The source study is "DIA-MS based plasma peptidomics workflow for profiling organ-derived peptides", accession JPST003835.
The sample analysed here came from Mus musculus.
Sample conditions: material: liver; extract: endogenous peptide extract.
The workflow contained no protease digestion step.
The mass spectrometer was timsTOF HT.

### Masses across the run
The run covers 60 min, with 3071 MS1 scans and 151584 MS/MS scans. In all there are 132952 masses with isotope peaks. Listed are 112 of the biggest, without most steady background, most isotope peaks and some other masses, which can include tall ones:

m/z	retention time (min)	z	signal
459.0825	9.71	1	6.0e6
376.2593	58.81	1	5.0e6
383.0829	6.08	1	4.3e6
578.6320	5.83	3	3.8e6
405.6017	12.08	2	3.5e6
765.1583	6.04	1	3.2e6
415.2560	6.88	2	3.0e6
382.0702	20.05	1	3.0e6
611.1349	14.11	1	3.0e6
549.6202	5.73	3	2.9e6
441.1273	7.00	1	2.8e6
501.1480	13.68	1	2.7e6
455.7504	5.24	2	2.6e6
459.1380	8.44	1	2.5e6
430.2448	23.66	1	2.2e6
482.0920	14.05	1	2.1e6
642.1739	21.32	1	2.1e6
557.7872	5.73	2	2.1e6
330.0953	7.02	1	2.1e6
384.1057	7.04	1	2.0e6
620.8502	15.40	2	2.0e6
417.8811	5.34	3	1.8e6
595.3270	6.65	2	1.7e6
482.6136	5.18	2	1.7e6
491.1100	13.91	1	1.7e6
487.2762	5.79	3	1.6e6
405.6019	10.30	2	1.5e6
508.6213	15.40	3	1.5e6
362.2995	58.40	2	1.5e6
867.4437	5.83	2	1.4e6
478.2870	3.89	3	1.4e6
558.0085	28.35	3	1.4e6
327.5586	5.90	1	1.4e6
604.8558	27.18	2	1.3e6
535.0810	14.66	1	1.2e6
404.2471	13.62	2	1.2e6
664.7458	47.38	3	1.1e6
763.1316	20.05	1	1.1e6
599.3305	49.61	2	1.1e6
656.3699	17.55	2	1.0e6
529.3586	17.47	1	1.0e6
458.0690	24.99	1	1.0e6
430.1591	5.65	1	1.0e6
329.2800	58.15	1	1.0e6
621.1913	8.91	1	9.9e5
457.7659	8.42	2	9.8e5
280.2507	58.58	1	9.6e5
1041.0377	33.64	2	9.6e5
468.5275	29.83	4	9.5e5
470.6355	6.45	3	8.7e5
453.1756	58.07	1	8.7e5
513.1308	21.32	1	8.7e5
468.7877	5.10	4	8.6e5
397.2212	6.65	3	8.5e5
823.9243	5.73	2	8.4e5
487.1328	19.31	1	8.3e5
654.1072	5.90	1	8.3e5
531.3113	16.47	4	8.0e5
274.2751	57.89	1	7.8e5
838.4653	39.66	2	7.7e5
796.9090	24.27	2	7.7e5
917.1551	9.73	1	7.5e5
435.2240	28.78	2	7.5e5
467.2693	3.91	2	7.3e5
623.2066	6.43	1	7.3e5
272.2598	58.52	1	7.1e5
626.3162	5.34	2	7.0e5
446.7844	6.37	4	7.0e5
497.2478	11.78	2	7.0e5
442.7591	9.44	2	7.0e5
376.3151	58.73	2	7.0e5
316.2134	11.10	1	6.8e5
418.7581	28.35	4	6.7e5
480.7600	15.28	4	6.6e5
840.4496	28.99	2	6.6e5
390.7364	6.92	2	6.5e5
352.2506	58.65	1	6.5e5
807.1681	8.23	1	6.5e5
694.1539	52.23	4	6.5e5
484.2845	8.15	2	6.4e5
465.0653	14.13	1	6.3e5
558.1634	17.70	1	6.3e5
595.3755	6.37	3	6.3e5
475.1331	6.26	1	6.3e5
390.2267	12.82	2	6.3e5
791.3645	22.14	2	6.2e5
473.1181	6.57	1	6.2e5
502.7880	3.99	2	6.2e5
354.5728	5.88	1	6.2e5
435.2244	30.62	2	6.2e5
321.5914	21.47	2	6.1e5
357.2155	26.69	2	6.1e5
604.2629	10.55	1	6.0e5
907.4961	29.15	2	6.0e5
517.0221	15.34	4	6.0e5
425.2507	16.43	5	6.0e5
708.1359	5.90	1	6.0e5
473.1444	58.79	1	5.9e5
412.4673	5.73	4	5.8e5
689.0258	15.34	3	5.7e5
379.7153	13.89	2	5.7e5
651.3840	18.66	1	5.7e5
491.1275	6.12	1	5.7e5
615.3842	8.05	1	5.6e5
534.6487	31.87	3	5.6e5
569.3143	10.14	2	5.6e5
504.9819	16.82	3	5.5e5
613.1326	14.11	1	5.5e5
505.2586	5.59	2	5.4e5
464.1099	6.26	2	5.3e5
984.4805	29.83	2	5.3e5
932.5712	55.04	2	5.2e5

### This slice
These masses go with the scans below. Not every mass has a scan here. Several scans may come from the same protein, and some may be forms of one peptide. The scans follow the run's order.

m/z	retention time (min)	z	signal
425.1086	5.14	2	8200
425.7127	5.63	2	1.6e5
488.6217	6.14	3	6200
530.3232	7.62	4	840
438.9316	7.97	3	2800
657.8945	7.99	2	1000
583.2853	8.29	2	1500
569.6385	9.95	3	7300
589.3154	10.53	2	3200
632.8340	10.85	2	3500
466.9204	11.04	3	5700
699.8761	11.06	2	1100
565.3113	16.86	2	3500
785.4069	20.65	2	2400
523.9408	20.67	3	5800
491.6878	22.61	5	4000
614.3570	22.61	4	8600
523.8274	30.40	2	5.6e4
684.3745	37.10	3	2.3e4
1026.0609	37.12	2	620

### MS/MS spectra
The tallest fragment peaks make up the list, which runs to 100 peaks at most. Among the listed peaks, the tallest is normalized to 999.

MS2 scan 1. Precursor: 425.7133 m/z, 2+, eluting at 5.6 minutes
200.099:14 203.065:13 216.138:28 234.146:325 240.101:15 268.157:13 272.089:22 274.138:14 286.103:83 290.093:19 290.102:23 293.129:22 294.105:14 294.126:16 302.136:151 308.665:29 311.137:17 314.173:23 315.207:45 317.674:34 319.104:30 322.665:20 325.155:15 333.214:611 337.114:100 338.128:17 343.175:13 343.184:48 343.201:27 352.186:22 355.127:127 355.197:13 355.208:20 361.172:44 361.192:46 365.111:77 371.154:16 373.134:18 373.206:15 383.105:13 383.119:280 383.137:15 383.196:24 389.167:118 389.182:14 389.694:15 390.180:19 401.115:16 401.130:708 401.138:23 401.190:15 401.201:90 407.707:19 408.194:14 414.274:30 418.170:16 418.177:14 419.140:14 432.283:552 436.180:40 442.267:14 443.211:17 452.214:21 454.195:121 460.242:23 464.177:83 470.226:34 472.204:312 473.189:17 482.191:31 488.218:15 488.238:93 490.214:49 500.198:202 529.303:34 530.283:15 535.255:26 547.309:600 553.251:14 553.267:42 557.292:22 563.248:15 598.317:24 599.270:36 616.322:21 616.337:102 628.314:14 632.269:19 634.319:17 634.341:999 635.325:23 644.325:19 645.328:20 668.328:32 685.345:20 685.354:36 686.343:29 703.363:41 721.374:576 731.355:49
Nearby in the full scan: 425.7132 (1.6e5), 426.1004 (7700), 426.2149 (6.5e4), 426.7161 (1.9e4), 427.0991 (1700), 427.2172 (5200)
Labelled peaks:
234.15 → y2 +SK
333.21 → y3 +V
432.28 → y4 +V
547.31 → y5 +D
634.34 → y6 +S
317.67 → y6++
721.37 → y7 +S
361.19 → y7++
419.14 → b4
315.21 → y3-H2O
414.27 → y4-H2O
529.30 → y5-H2O
530.28 → y5-NH3
616.34 → y6-H2O
703.36 → y7-H2O
352.19 → y7-H2O++
286.10 → b3-H2O
401.13 → b4-H2O
500.20 → b5-H2O
599.27 → b6-H2O
203.07 → int. SD
302.14 → int. SDV
314.17 → int. DVV
389.17 → int. SSDV
401.20 → int. SDVV
Candidate peptides:
- ESSDVVSK [99%]
Protein: Keratin, type II cytoskeletal 8 (Krt8, P11679) (or a close relative)

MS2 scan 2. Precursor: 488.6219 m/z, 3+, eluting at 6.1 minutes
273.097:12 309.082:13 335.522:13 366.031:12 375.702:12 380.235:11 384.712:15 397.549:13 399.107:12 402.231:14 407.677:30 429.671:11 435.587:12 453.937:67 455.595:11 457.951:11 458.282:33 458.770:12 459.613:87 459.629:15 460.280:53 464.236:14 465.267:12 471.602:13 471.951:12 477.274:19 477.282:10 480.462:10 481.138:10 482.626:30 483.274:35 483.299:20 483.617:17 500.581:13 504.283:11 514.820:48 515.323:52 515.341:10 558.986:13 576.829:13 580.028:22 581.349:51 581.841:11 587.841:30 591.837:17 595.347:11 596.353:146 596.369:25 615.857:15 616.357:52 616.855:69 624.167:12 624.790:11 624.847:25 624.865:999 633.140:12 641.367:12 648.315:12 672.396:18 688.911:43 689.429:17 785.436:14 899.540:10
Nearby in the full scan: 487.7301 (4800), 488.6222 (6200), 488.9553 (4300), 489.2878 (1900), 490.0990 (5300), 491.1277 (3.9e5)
Labelled peaks:
458.28 → y8++
514.82 → y9++ +I
596.35 → y10++ +Y
624.87 → y11++ +G
688.91 → y12++ +K
459.61 → y12+++
785.44 → y7-NH3
587.84 → y10-NH3++
615.86 → y11-H2O++
616.36 → y11-NH3++
515.32 → y9++ isotope
616.86 → y11-NH3++ isotope
Candidate peptides:
- SKGYILQAKRRGS [90%]
Protein: Glutamate--cysteine ligase regulatory subunit (Gclm, O09172)

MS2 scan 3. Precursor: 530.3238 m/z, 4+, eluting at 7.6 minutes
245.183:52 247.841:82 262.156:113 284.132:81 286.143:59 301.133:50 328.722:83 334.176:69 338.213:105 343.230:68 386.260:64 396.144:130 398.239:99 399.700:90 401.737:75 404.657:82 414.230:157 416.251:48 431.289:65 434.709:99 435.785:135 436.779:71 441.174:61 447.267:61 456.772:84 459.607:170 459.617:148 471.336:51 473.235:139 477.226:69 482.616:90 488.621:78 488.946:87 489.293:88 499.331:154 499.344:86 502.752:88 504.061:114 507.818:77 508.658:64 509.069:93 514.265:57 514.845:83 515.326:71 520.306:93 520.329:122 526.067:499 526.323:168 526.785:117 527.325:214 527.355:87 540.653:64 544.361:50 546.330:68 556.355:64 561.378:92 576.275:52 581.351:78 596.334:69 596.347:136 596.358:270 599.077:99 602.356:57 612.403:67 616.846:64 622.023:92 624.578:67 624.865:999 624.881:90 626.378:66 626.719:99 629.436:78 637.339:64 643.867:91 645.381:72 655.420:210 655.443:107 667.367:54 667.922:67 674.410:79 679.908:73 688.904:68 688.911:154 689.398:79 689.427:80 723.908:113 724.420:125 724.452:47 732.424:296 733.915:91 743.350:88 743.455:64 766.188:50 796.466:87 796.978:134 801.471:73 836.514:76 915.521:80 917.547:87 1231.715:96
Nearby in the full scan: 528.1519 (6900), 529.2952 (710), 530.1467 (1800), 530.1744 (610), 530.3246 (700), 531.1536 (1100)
Compared with scan 2, this peptide measures about 654.42 Da heavier. Shared peaks include that scan's y10++, y11++, y12++ and y12+++.
Labelled peaks:
674.41 → y6
401.74 → y7++ +Q
596.35 → y10++ +YIL
624.87 → y11++ +G
688.91 → y12++ +K
459.61 → y12+++
732.42 → y13++ +S
488.62 → y13+++
796.47 → y14++ +K
527.33 → b5
655.42 → b6 +K
435.79 → b8++ +SK
602.36 → b11++ +GYI
1231.72 → y11-NH3
679.91 → y12-H2O++
723.91 → y13-NH3++
284.13 → b3-NH3
724.45 → b7-H2O
499.33 → a5
526.07 → prec-NH3++++
334.18 → int. GYI
526.32 → prec-NH3++++ isotope
Candidate peptides:
- SRGIIKSKGYILQAKRRGS [90%]
Protein: Glutamate--cysteine ligase regulatory subunit (Gclm, O09172)

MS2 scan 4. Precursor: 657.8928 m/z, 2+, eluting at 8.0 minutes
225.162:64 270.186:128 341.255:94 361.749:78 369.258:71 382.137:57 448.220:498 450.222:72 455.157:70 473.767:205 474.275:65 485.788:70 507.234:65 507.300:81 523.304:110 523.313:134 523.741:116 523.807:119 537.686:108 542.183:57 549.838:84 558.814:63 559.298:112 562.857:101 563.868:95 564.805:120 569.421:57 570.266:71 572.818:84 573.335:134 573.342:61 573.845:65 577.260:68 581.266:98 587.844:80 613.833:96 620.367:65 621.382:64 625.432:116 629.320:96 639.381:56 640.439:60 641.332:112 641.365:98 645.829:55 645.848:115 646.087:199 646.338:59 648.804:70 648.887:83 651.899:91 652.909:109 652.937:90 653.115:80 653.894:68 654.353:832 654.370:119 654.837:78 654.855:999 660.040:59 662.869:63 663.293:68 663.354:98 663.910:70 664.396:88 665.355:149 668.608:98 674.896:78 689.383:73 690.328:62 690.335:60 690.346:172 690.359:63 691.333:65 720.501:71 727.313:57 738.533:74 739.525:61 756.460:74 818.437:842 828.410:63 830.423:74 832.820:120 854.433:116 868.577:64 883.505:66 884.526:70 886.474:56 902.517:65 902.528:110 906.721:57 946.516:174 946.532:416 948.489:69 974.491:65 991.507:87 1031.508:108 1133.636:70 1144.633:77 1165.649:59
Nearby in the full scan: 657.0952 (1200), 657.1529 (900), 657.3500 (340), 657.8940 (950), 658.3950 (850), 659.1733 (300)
Labelled peaks:
448.22 → y4
577.26 → y5 +E
690.35 → y6 +I
818.44 → y7 +K
946.53 → y8 +K
473.77 → y8++
523.30 → y9++ +V
270.19 → b3 +AVV
625.43 → b6 +VKK
738.53 → b7 +I
562.86 → b10++ +ETR
620.37 → b11++ +D
720.50 → b7-H2O
648.89 → prec-H2O++
523.81 → y9++ isotope
Candidate peptides:
- AVVVKKIETRDG [99%]
Protein: Keratin, type II cytoskeletal 8 (Krt8, P11679) (or a close relative)

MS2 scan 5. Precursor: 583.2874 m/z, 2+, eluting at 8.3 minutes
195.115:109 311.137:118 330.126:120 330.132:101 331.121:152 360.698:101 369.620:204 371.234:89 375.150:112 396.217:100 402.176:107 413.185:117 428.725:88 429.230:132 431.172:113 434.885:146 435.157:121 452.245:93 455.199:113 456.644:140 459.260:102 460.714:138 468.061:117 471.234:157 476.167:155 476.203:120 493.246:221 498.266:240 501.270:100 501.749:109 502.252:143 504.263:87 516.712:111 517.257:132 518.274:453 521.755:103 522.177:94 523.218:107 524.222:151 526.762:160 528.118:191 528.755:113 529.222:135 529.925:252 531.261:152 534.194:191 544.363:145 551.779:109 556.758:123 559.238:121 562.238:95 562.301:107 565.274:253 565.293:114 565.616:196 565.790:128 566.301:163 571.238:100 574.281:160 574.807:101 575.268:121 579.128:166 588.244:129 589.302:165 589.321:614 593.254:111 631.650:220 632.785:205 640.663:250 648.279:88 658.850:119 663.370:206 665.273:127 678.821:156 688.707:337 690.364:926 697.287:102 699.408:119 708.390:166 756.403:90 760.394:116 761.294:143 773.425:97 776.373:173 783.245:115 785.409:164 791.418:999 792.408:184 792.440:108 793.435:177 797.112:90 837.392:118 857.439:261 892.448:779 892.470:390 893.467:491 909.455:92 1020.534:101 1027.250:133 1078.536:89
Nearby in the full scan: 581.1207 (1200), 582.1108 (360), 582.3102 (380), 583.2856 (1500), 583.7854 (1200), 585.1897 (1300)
Labelled peaks:
518.27 → y4
589.32 → y5 +A
690.36 → y6 +T
791.42 → y7 +T
396.22 → y7++
892.47 → y8 +T
1078.54 → y10 +GE
375.15 → b4
476.20 → b5 +T
648.28 → b7 +TA
371.23 → y3-H2O
502.25 → y9-H2O++
531.26 → y10-NH3++
559.24 → b6-H2O
574.28 → prec-H2O++
330.13 → int. AEE
Candidate peptides:
- SGETTTAEEIK [99%]
Protein: Medium-chain acyl-CoA ligase ACSF2, mitochondrial (Acsf2, Q8VCW8)

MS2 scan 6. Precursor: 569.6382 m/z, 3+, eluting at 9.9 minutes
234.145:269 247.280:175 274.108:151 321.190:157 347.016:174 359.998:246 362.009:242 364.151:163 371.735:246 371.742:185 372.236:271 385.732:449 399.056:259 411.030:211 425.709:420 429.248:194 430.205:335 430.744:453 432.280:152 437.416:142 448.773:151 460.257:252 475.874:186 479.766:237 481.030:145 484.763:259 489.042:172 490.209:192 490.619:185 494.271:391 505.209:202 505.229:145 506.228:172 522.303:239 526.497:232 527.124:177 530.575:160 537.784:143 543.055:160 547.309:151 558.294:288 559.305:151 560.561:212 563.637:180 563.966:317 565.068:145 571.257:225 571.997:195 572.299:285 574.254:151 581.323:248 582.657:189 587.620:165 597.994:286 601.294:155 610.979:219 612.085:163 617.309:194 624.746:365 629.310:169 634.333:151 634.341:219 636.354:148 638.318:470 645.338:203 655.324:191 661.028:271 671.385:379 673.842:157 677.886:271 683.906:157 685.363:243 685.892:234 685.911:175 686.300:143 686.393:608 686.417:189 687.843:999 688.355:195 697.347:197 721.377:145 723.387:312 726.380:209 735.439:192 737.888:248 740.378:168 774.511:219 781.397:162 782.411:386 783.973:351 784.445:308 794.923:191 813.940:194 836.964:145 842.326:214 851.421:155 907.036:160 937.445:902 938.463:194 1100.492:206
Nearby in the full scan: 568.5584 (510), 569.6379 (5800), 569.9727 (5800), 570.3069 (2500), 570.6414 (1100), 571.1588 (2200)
Compared with scan 1, the neutral mass is about 856.48 Da heavier. Shared peaks include scan 1's y2, y4, y5, y6 and y7.
Labelled peaks:
234.15 → y2 +SK
432.28 → y4 +VV
547.31 → y5 +D
634.34 → y6 +S
721.38 → y7 +S
425.71 → y8++ +E
937.45 → y9 +S
430.21 → b4
558.29 → b5 +K
671.39 → b6 +L
385.73 → b7++ +V
429.25 → b8++ +S
638.32 → b12++
687.84 → b13++ +V
617.31 → y6-NH3
794.92 → y15-NH3++
484.76 → b9-H2O++
629.31 → b12-H2O++
563.64 → prec-H2O+++
563.97 → prec-NH3+++
Candidate peptides:
- TRDGKLVSESSDVVSK [99%]
Protein: Keratin, type II cytoskeletal 8 (Krt8, P11679) (or a close relative)

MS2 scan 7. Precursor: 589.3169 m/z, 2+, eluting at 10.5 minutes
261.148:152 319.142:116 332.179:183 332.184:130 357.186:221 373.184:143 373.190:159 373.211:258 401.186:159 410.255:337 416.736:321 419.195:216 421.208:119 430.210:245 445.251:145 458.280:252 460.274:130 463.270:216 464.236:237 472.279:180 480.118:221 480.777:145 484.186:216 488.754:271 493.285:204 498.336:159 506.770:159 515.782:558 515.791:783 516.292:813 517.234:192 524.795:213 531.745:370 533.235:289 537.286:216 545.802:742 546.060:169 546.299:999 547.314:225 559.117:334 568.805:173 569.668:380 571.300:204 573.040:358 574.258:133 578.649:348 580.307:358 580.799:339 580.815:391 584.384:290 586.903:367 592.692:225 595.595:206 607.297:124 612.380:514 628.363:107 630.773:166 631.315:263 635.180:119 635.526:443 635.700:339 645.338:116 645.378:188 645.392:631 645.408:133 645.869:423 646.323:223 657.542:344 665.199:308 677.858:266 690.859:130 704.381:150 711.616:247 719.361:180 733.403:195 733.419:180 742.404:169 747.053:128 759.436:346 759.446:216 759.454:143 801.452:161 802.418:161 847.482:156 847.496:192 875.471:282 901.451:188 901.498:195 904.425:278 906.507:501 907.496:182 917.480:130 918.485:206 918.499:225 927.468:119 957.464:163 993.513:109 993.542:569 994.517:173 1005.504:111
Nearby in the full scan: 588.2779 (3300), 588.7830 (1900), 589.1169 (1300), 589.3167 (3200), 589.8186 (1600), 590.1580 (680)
Labelled peaks:
261.15 → y2 +LE
332.18 → y3 +A
460.27 → y4 +K
645.39 → y6 +GK
759.44 → y7 +N
906.51 → y8 +F
993.54 → y9 +S
545.80 → y10++ +P
419.20 → b4
533.24 → b5 +N
917.48 → b9
515.79 → b10++ +L
628.36 → y6-NH3
742.40 → y7-NH3
445.25 → y8-NH3++
488.75 → y9-NH3++
537.29 → y10-NH3++
401.19 → b4-H2O
580.31 → prec-H2O++
580.80 → prec-NH3++
319.14 → int. FNG
516.29 → b10++ isotope
546.30 → y10++ isotope
Candidate peptides:
- SPSFNGKKALE [99%]
Protein: Medium-chain acyl-CoA ligase ACSF2, mitochondrial (Acsf2, Q8VCW8)

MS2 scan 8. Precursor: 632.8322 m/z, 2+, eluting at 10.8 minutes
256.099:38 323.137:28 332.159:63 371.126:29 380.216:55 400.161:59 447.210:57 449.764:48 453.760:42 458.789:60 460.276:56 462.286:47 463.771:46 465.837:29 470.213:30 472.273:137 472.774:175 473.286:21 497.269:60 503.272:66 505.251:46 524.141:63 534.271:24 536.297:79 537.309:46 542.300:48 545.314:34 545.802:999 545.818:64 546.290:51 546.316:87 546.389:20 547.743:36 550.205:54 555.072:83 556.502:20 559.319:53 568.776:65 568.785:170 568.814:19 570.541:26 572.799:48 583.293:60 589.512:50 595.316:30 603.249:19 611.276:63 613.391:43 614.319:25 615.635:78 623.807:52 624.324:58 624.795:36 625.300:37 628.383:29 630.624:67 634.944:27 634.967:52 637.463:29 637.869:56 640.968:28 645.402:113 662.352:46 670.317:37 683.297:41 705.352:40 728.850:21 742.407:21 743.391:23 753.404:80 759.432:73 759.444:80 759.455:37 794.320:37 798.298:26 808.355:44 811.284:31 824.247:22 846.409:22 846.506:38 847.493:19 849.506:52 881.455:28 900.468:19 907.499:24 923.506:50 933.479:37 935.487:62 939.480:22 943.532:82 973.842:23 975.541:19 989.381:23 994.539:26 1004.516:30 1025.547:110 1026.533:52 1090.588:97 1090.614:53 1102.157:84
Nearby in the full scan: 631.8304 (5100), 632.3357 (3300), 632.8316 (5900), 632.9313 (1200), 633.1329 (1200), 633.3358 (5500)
Against scan 7, the neutral mass is about 87.03 Da heavier. The peaks in common include that scan's y4, y6, y7 and y10++. Moved by the same mass: that scan's b9 to 1004.52 (b10 here).
Labelled peaks:
460.28 → y4
645.40 → y6 +GK
759.43 → y7 +N
380.22 → y7++
453.76 → y8++ +F
497.27 → y9++ +S
1090.59 → y10 +P
545.80 → y10++
933.48 → b9
1004.52 → b10 +A
742.41 → y7-NH3
975.54 → y9-H2O
603.25 → b6-NH3
624.32 → prec-NH3++
332.16 → int. PSF
Candidate peptides:
- SSPSFNGKKALE [99%]
Protein: Medium-chain acyl-CoA ligase ACSF2, mitochondrial (Acsf2, Q8VCW8)

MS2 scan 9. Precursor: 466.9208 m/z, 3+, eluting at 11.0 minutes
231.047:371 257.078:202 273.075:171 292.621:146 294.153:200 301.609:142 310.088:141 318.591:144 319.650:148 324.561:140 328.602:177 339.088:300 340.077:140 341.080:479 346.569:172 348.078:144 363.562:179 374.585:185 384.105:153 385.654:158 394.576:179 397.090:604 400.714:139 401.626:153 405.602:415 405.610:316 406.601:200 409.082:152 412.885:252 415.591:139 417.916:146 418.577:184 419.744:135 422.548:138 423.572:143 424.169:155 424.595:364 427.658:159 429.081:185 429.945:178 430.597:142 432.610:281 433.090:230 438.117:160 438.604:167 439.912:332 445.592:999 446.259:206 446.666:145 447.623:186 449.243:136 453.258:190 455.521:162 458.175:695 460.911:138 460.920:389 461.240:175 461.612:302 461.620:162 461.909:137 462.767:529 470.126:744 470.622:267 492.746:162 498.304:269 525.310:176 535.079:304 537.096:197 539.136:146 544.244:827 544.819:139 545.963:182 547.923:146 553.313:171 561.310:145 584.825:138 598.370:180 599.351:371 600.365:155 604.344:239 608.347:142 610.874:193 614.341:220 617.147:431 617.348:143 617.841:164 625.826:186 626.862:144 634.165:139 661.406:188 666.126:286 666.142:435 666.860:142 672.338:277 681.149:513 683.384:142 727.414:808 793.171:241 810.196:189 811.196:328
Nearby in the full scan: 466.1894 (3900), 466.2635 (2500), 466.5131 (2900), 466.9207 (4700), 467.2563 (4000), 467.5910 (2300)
Labelled peaks:
294.15 → y2 +KM(ox)
544.24 → y4 +SY
672.34 → y5 +K
498.30 → b4
599.35 → b5 +T
727.41 → b6 +Q
553.31 → b9++ +KSY
617.35 → b10++ +K
419.74 → b7-NH3++
462.77 → b8-H2O++
608.35 → b10-H2O++
460.91 → prec-H2O+++
461.24 → prec-NH3+++
Candidate peptides:
- (ac)-SIRVTQKSYKM(ox) [99%]
Protein: Keratin, type II cytoskeletal 8 (Krt8, P11679) (or a close relative)

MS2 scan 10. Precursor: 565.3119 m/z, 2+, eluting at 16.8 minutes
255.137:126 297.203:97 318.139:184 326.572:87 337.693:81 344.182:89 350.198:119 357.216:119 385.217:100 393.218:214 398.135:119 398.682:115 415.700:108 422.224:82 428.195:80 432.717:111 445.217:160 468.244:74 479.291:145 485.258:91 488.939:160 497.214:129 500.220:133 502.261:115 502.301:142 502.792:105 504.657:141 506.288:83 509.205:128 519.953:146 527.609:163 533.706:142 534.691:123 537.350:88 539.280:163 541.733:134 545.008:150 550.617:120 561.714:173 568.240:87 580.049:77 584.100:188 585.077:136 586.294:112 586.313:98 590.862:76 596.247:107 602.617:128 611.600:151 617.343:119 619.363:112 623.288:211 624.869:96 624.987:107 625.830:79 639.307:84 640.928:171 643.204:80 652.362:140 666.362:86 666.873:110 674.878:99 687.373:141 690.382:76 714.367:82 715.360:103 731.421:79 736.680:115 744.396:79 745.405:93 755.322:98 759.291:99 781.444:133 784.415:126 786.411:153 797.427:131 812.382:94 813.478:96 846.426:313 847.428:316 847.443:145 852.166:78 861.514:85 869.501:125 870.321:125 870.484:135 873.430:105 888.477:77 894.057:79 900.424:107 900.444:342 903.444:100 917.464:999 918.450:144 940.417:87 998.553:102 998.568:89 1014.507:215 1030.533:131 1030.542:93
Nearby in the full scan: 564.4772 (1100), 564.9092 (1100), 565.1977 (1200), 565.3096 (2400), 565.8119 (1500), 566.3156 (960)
Labelled peaks:
318.14 → y3 +GQN
846.43 → y7
917.46 → y8 +A
1030.54 → y9 +L
537.35 → b5
869.50 → b8 +FQG
900.42 → y8-NH3
847.43 → y7 isotope
Candidate peptides:
- VLAPRFQGQN [90%]
Protein: Large ribosomal subunit protein bL17m (Mrpl17, Q9D8P4)

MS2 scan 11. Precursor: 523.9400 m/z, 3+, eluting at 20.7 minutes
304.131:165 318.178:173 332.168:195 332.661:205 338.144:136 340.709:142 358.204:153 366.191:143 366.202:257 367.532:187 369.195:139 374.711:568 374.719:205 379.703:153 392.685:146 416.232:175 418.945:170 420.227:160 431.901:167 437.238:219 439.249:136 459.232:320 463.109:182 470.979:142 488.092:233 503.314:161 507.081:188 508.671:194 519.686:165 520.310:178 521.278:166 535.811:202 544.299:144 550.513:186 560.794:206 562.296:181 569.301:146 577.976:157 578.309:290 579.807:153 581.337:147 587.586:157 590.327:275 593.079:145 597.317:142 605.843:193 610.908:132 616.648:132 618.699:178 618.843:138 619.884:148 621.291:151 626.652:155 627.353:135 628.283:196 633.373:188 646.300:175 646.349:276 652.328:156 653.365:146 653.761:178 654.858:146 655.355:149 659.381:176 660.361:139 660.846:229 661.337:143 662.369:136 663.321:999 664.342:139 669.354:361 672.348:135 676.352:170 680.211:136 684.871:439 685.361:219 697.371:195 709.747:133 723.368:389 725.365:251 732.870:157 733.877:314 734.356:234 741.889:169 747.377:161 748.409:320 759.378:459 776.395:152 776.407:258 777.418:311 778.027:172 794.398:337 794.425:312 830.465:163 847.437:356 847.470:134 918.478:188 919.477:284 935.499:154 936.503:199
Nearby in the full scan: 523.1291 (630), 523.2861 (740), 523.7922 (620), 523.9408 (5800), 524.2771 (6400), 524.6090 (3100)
Labelled peaks:
652.33 → y5
723.37 → y6 +A
794.40 → y7 +A
684.87 → y12++
741.89 → y13++ +N
459.23 → b4
663.32 → b6 +FG
332.17 → b6++
776.41 → b7 +I
847.44 → b8 +A
918.48 → b9 +A
669.35 → b12++ +KYQ
776.40 → y7-H2O
676.35 → y12-NH3++
646.30 → b6-NH3
759.38 → b7-NH3
379.70 → b7-H2O++
660.85 → b12-NH3++
748.41 → a7
420.23 → int. KYQ
Candidate peptides:
- SNTRFGIAAKYQVD [99%]
Protein: Non-selective voltage-gated ion channel VDAC1 (Vdac1, Q60932)

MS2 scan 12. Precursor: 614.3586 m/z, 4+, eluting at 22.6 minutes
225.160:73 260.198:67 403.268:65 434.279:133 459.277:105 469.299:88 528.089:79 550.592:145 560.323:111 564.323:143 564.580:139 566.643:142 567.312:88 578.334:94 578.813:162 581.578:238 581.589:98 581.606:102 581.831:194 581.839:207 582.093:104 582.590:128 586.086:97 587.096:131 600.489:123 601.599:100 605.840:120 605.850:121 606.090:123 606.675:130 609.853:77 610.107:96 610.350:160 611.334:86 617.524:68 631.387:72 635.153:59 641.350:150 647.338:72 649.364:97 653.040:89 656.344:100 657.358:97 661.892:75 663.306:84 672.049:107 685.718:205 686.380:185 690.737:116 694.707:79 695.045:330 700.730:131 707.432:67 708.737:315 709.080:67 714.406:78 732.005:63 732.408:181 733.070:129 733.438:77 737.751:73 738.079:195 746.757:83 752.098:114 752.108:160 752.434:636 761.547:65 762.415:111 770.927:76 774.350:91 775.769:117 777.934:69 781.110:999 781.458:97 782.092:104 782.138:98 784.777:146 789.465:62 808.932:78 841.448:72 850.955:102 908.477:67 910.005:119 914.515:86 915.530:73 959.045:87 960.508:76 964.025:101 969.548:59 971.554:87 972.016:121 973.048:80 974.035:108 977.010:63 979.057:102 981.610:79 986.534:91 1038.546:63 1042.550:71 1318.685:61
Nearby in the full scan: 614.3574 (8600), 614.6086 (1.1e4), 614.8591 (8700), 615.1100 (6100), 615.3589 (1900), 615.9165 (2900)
Labelled peaks:
260.20 → y2 +KL
656.34 → y10++
567.31 → y13+++ +FKL
914.52 → y14++ +K
752.10 → y18+++
564.32 → y18++++
781.11 → y19+++ +S
586.09 → y19++++
694.71 → b17+++
732.41 → b18+++ +L
647.34 → y10-H2O++
610.35 → b6-NH3
964.03 → b16-H2O++
609.85 → prec-H2O++++
610.11 → prec-H2O++++ isotope
Candidate peptides:
- ISGKIQKFKLREQMEQHLKL [90%]
Protein: Medium-chain acyl-CoA ligase ACSF2, mitochondrial (Acsf2, Q8VCW8)

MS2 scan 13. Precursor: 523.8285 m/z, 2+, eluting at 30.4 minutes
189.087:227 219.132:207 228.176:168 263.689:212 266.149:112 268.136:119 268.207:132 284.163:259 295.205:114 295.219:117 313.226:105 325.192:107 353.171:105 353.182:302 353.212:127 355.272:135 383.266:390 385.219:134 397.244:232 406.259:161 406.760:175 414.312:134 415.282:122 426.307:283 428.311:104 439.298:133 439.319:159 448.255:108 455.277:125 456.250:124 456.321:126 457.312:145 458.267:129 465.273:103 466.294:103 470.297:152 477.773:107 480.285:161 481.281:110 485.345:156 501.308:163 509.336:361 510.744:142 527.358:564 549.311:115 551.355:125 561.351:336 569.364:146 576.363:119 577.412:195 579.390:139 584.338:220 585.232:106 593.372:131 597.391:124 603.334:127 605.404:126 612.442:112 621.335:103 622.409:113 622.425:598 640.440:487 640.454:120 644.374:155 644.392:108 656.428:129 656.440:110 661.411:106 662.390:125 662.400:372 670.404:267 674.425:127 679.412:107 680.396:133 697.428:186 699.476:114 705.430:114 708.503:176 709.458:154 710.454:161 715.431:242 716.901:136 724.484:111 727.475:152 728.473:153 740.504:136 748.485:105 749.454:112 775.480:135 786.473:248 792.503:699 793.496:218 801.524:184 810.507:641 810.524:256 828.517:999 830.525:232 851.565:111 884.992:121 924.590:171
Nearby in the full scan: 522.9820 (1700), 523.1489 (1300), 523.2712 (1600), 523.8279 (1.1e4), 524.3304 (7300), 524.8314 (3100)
Labelled peaks:
219.13 → y2 +LS
621.34 → y6
313.23 → b3 +AKI
426.31 → b4 +L
527.36 → b5 +T
640.44 → b6 +I
727.48 → b7 +S
828.52 → b8 +T
603.33 → y6-H2O
509.34 → b5-H2O
622.43 → b6-H2O
709.46 → b7-H2O
710.45 → b7-NH3
810.51 → b8-H2O
924.59 → b9-NH3
612.44 → a6
699.48 → a7
355.27 → int. KIL
456.32 → int. KILT
Candidate peptides:
- AKILTISTLS [99%]
Protein: UDP-glucuronosyltransferase 3A1 (Ugt3a1, Q3UP75) (or a close relative)

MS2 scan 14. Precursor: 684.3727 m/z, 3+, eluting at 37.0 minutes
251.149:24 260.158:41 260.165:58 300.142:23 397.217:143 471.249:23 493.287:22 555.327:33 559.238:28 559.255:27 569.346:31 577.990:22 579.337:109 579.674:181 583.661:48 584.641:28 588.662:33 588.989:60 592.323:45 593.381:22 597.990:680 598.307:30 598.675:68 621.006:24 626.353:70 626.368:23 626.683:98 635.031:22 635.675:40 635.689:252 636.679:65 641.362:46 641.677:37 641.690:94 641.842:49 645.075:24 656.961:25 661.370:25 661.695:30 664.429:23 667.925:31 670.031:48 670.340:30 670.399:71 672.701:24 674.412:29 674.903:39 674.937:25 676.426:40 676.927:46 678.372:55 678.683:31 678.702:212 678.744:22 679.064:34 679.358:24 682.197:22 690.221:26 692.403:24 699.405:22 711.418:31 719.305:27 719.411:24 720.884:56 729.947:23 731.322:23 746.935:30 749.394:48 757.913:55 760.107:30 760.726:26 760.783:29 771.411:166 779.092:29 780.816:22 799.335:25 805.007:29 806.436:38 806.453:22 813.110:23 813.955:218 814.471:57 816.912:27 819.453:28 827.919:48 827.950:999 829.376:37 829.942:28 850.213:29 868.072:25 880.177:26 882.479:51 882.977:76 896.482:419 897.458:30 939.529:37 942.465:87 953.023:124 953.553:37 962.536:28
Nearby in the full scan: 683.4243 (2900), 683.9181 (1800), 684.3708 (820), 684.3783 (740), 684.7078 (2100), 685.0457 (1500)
Labelled peaks:
260.16 → y2 +LQ
397.22 → y3 +H
555.33 → y10++
711.42 → y14++
746.94 → y15++ +A
579.34 → y17+++ +SR
559.26 → b5
829.38 → b9
942.47 → b10 +L
641.84 → b13++ +LAR
720.88 → b15++ +AS
771.41 → b16++ +T
827.95 → b17++ +L
896.48 → b18++ +H
953.02 → b19++ +L
678.37 → prec-H2O+++
678.70 → prec-NH3+++
579.67 → y17+++ isotope
Candidate peptides:
- (ac)-GTDSRAAGALLARASTLHLQ [99%]
Protein: Glutamate--cysteine ligase regulatory subunit (Gclm, O09172)

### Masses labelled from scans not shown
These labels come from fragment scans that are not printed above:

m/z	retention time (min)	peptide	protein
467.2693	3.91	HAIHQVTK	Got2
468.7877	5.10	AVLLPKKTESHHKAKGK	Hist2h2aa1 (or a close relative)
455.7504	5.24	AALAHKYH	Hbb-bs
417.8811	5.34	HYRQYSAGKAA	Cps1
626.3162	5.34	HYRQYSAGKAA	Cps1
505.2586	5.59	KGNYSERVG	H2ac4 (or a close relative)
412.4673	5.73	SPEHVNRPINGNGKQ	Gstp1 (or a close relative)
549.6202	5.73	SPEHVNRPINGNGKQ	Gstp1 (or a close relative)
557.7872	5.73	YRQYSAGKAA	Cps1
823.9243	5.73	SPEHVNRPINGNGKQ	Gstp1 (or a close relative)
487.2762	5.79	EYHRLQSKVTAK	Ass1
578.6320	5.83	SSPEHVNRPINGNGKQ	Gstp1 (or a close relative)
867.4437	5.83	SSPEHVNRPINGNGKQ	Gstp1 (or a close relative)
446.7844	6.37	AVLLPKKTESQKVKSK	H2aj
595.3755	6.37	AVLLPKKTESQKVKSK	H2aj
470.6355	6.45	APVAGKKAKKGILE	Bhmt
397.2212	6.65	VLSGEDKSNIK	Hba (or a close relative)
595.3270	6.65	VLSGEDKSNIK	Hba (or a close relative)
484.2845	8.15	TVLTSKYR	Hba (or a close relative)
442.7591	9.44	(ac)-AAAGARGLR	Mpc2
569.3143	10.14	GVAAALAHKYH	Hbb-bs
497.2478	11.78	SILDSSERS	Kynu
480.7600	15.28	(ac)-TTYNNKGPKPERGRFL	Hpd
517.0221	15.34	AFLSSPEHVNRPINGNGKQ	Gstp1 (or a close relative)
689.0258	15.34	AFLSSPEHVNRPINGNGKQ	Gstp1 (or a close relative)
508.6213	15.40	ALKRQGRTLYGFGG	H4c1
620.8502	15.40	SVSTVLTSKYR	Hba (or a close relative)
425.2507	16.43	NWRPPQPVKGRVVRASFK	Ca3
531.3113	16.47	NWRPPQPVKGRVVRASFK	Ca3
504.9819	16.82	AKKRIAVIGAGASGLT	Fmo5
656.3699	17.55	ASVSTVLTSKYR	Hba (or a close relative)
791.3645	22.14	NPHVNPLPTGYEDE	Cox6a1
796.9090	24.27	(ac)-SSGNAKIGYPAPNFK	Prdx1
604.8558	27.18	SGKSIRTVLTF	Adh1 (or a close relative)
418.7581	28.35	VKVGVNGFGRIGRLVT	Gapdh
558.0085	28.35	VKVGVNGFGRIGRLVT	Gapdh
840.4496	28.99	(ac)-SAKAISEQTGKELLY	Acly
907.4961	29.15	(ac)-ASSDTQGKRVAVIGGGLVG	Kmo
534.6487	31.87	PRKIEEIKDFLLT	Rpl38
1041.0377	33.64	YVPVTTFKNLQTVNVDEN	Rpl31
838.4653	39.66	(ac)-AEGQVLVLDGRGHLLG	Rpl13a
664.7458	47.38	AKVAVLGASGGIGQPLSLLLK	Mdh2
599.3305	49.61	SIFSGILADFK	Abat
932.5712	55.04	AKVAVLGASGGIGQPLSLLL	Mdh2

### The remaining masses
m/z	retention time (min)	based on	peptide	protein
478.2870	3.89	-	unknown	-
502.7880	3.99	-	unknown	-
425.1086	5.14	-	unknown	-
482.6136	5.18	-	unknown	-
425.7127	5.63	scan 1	ESSDVVSK	Krt8 (or a close relative)
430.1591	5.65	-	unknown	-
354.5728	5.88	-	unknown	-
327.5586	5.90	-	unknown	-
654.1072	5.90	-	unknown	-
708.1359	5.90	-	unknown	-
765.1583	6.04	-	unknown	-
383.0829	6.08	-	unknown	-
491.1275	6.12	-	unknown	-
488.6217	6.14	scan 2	SKGYILQAKRRGS	Gclm
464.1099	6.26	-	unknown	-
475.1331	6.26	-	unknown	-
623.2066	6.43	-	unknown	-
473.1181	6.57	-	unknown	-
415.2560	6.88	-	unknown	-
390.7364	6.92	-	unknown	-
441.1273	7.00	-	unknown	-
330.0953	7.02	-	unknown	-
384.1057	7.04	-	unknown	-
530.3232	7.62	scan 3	SRGIIKSKGYILQAKRRGS	Gclm
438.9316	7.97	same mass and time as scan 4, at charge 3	AVVVKKIETRDG	Krt8 (or a close relative)
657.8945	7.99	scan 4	AVVVKKIETRDG	Krt8 (or a close relative)
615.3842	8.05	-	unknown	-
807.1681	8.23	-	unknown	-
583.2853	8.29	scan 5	SGETTTAEEIK	Acsf2
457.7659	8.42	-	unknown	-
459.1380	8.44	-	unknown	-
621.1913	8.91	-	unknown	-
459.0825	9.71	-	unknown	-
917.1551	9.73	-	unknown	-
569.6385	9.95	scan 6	TRDGKLVSESSDVVSK	Krt8 (or a close relative)
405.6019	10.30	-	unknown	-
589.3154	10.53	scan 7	SPSFNGKKALE	Acsf2
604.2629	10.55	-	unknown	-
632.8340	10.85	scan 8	SSPSFNGKKALE	Acsf2
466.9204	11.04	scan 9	(ac)-SIRVTQKSYKM(ox)	Krt8 (or a close relative)
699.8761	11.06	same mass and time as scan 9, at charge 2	(ac)-SIRVTQKSYKM(ox)	Krt8 (or a close relative)
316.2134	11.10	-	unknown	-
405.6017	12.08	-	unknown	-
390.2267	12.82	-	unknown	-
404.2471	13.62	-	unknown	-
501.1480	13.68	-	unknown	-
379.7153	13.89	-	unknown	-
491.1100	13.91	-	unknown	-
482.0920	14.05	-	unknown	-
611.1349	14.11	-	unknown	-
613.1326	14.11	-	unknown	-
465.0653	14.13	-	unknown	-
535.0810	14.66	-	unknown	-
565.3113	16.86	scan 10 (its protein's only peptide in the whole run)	VLAPRFQGQN	Mrpl17 (rests on one peptide)
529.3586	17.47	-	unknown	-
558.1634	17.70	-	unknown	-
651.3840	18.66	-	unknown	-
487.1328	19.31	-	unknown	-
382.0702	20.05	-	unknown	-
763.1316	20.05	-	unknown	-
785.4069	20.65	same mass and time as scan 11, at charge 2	SNTRFGIAAKYQVD	Vdac1
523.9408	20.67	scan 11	SNTRFGIAAKYQVD	Vdac1
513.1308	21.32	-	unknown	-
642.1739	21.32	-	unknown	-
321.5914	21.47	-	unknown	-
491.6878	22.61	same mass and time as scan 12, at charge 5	ISGKIQKFKLREQMEQHLKL	Acsf2
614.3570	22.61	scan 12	ISGKIQKFKLREQMEQHLKL	Acsf2
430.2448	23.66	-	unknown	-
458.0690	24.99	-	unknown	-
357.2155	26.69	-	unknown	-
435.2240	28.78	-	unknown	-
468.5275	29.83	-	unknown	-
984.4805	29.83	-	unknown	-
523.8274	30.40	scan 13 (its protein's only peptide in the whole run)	AKILTISTLS	Ugt3a1 (or a close relative) (rests on one peptide)
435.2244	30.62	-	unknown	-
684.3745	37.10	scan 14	(ac)-GTDSRAAGALLARASTLHLQ	Gclm
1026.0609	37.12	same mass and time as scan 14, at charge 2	(ac)-GTDSRAAGALLARASTLHLQ	Gclm
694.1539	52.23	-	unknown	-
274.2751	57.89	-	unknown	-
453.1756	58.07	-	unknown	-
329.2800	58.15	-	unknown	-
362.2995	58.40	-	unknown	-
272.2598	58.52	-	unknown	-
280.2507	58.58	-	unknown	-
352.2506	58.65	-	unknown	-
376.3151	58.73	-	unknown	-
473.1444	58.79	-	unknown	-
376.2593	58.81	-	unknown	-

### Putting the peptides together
- Scans 1, 4, 6 and 9: 4 peptides of Keratin, type II cytoskeletal 8 (Krt8, P11679). These scans cover residues 2-12 and 467-490 of its 490 residues.
- Scans 2, 3 and 14: 3 peptides of Glutamate--cysteine ligase regulatory subunit (Gclm, O09172). These scans cover residues 2-21 and 256-274 of its 274 residues.
- Scans 5, 7, 8 and 12: 4 peptides of Medium-chain acyl-CoA ligase ACSF2, mitochondrial (Acsf2, Q8VCW8). These scans cover residues 332-343, 560-570 and 596-615 of its 615 residues.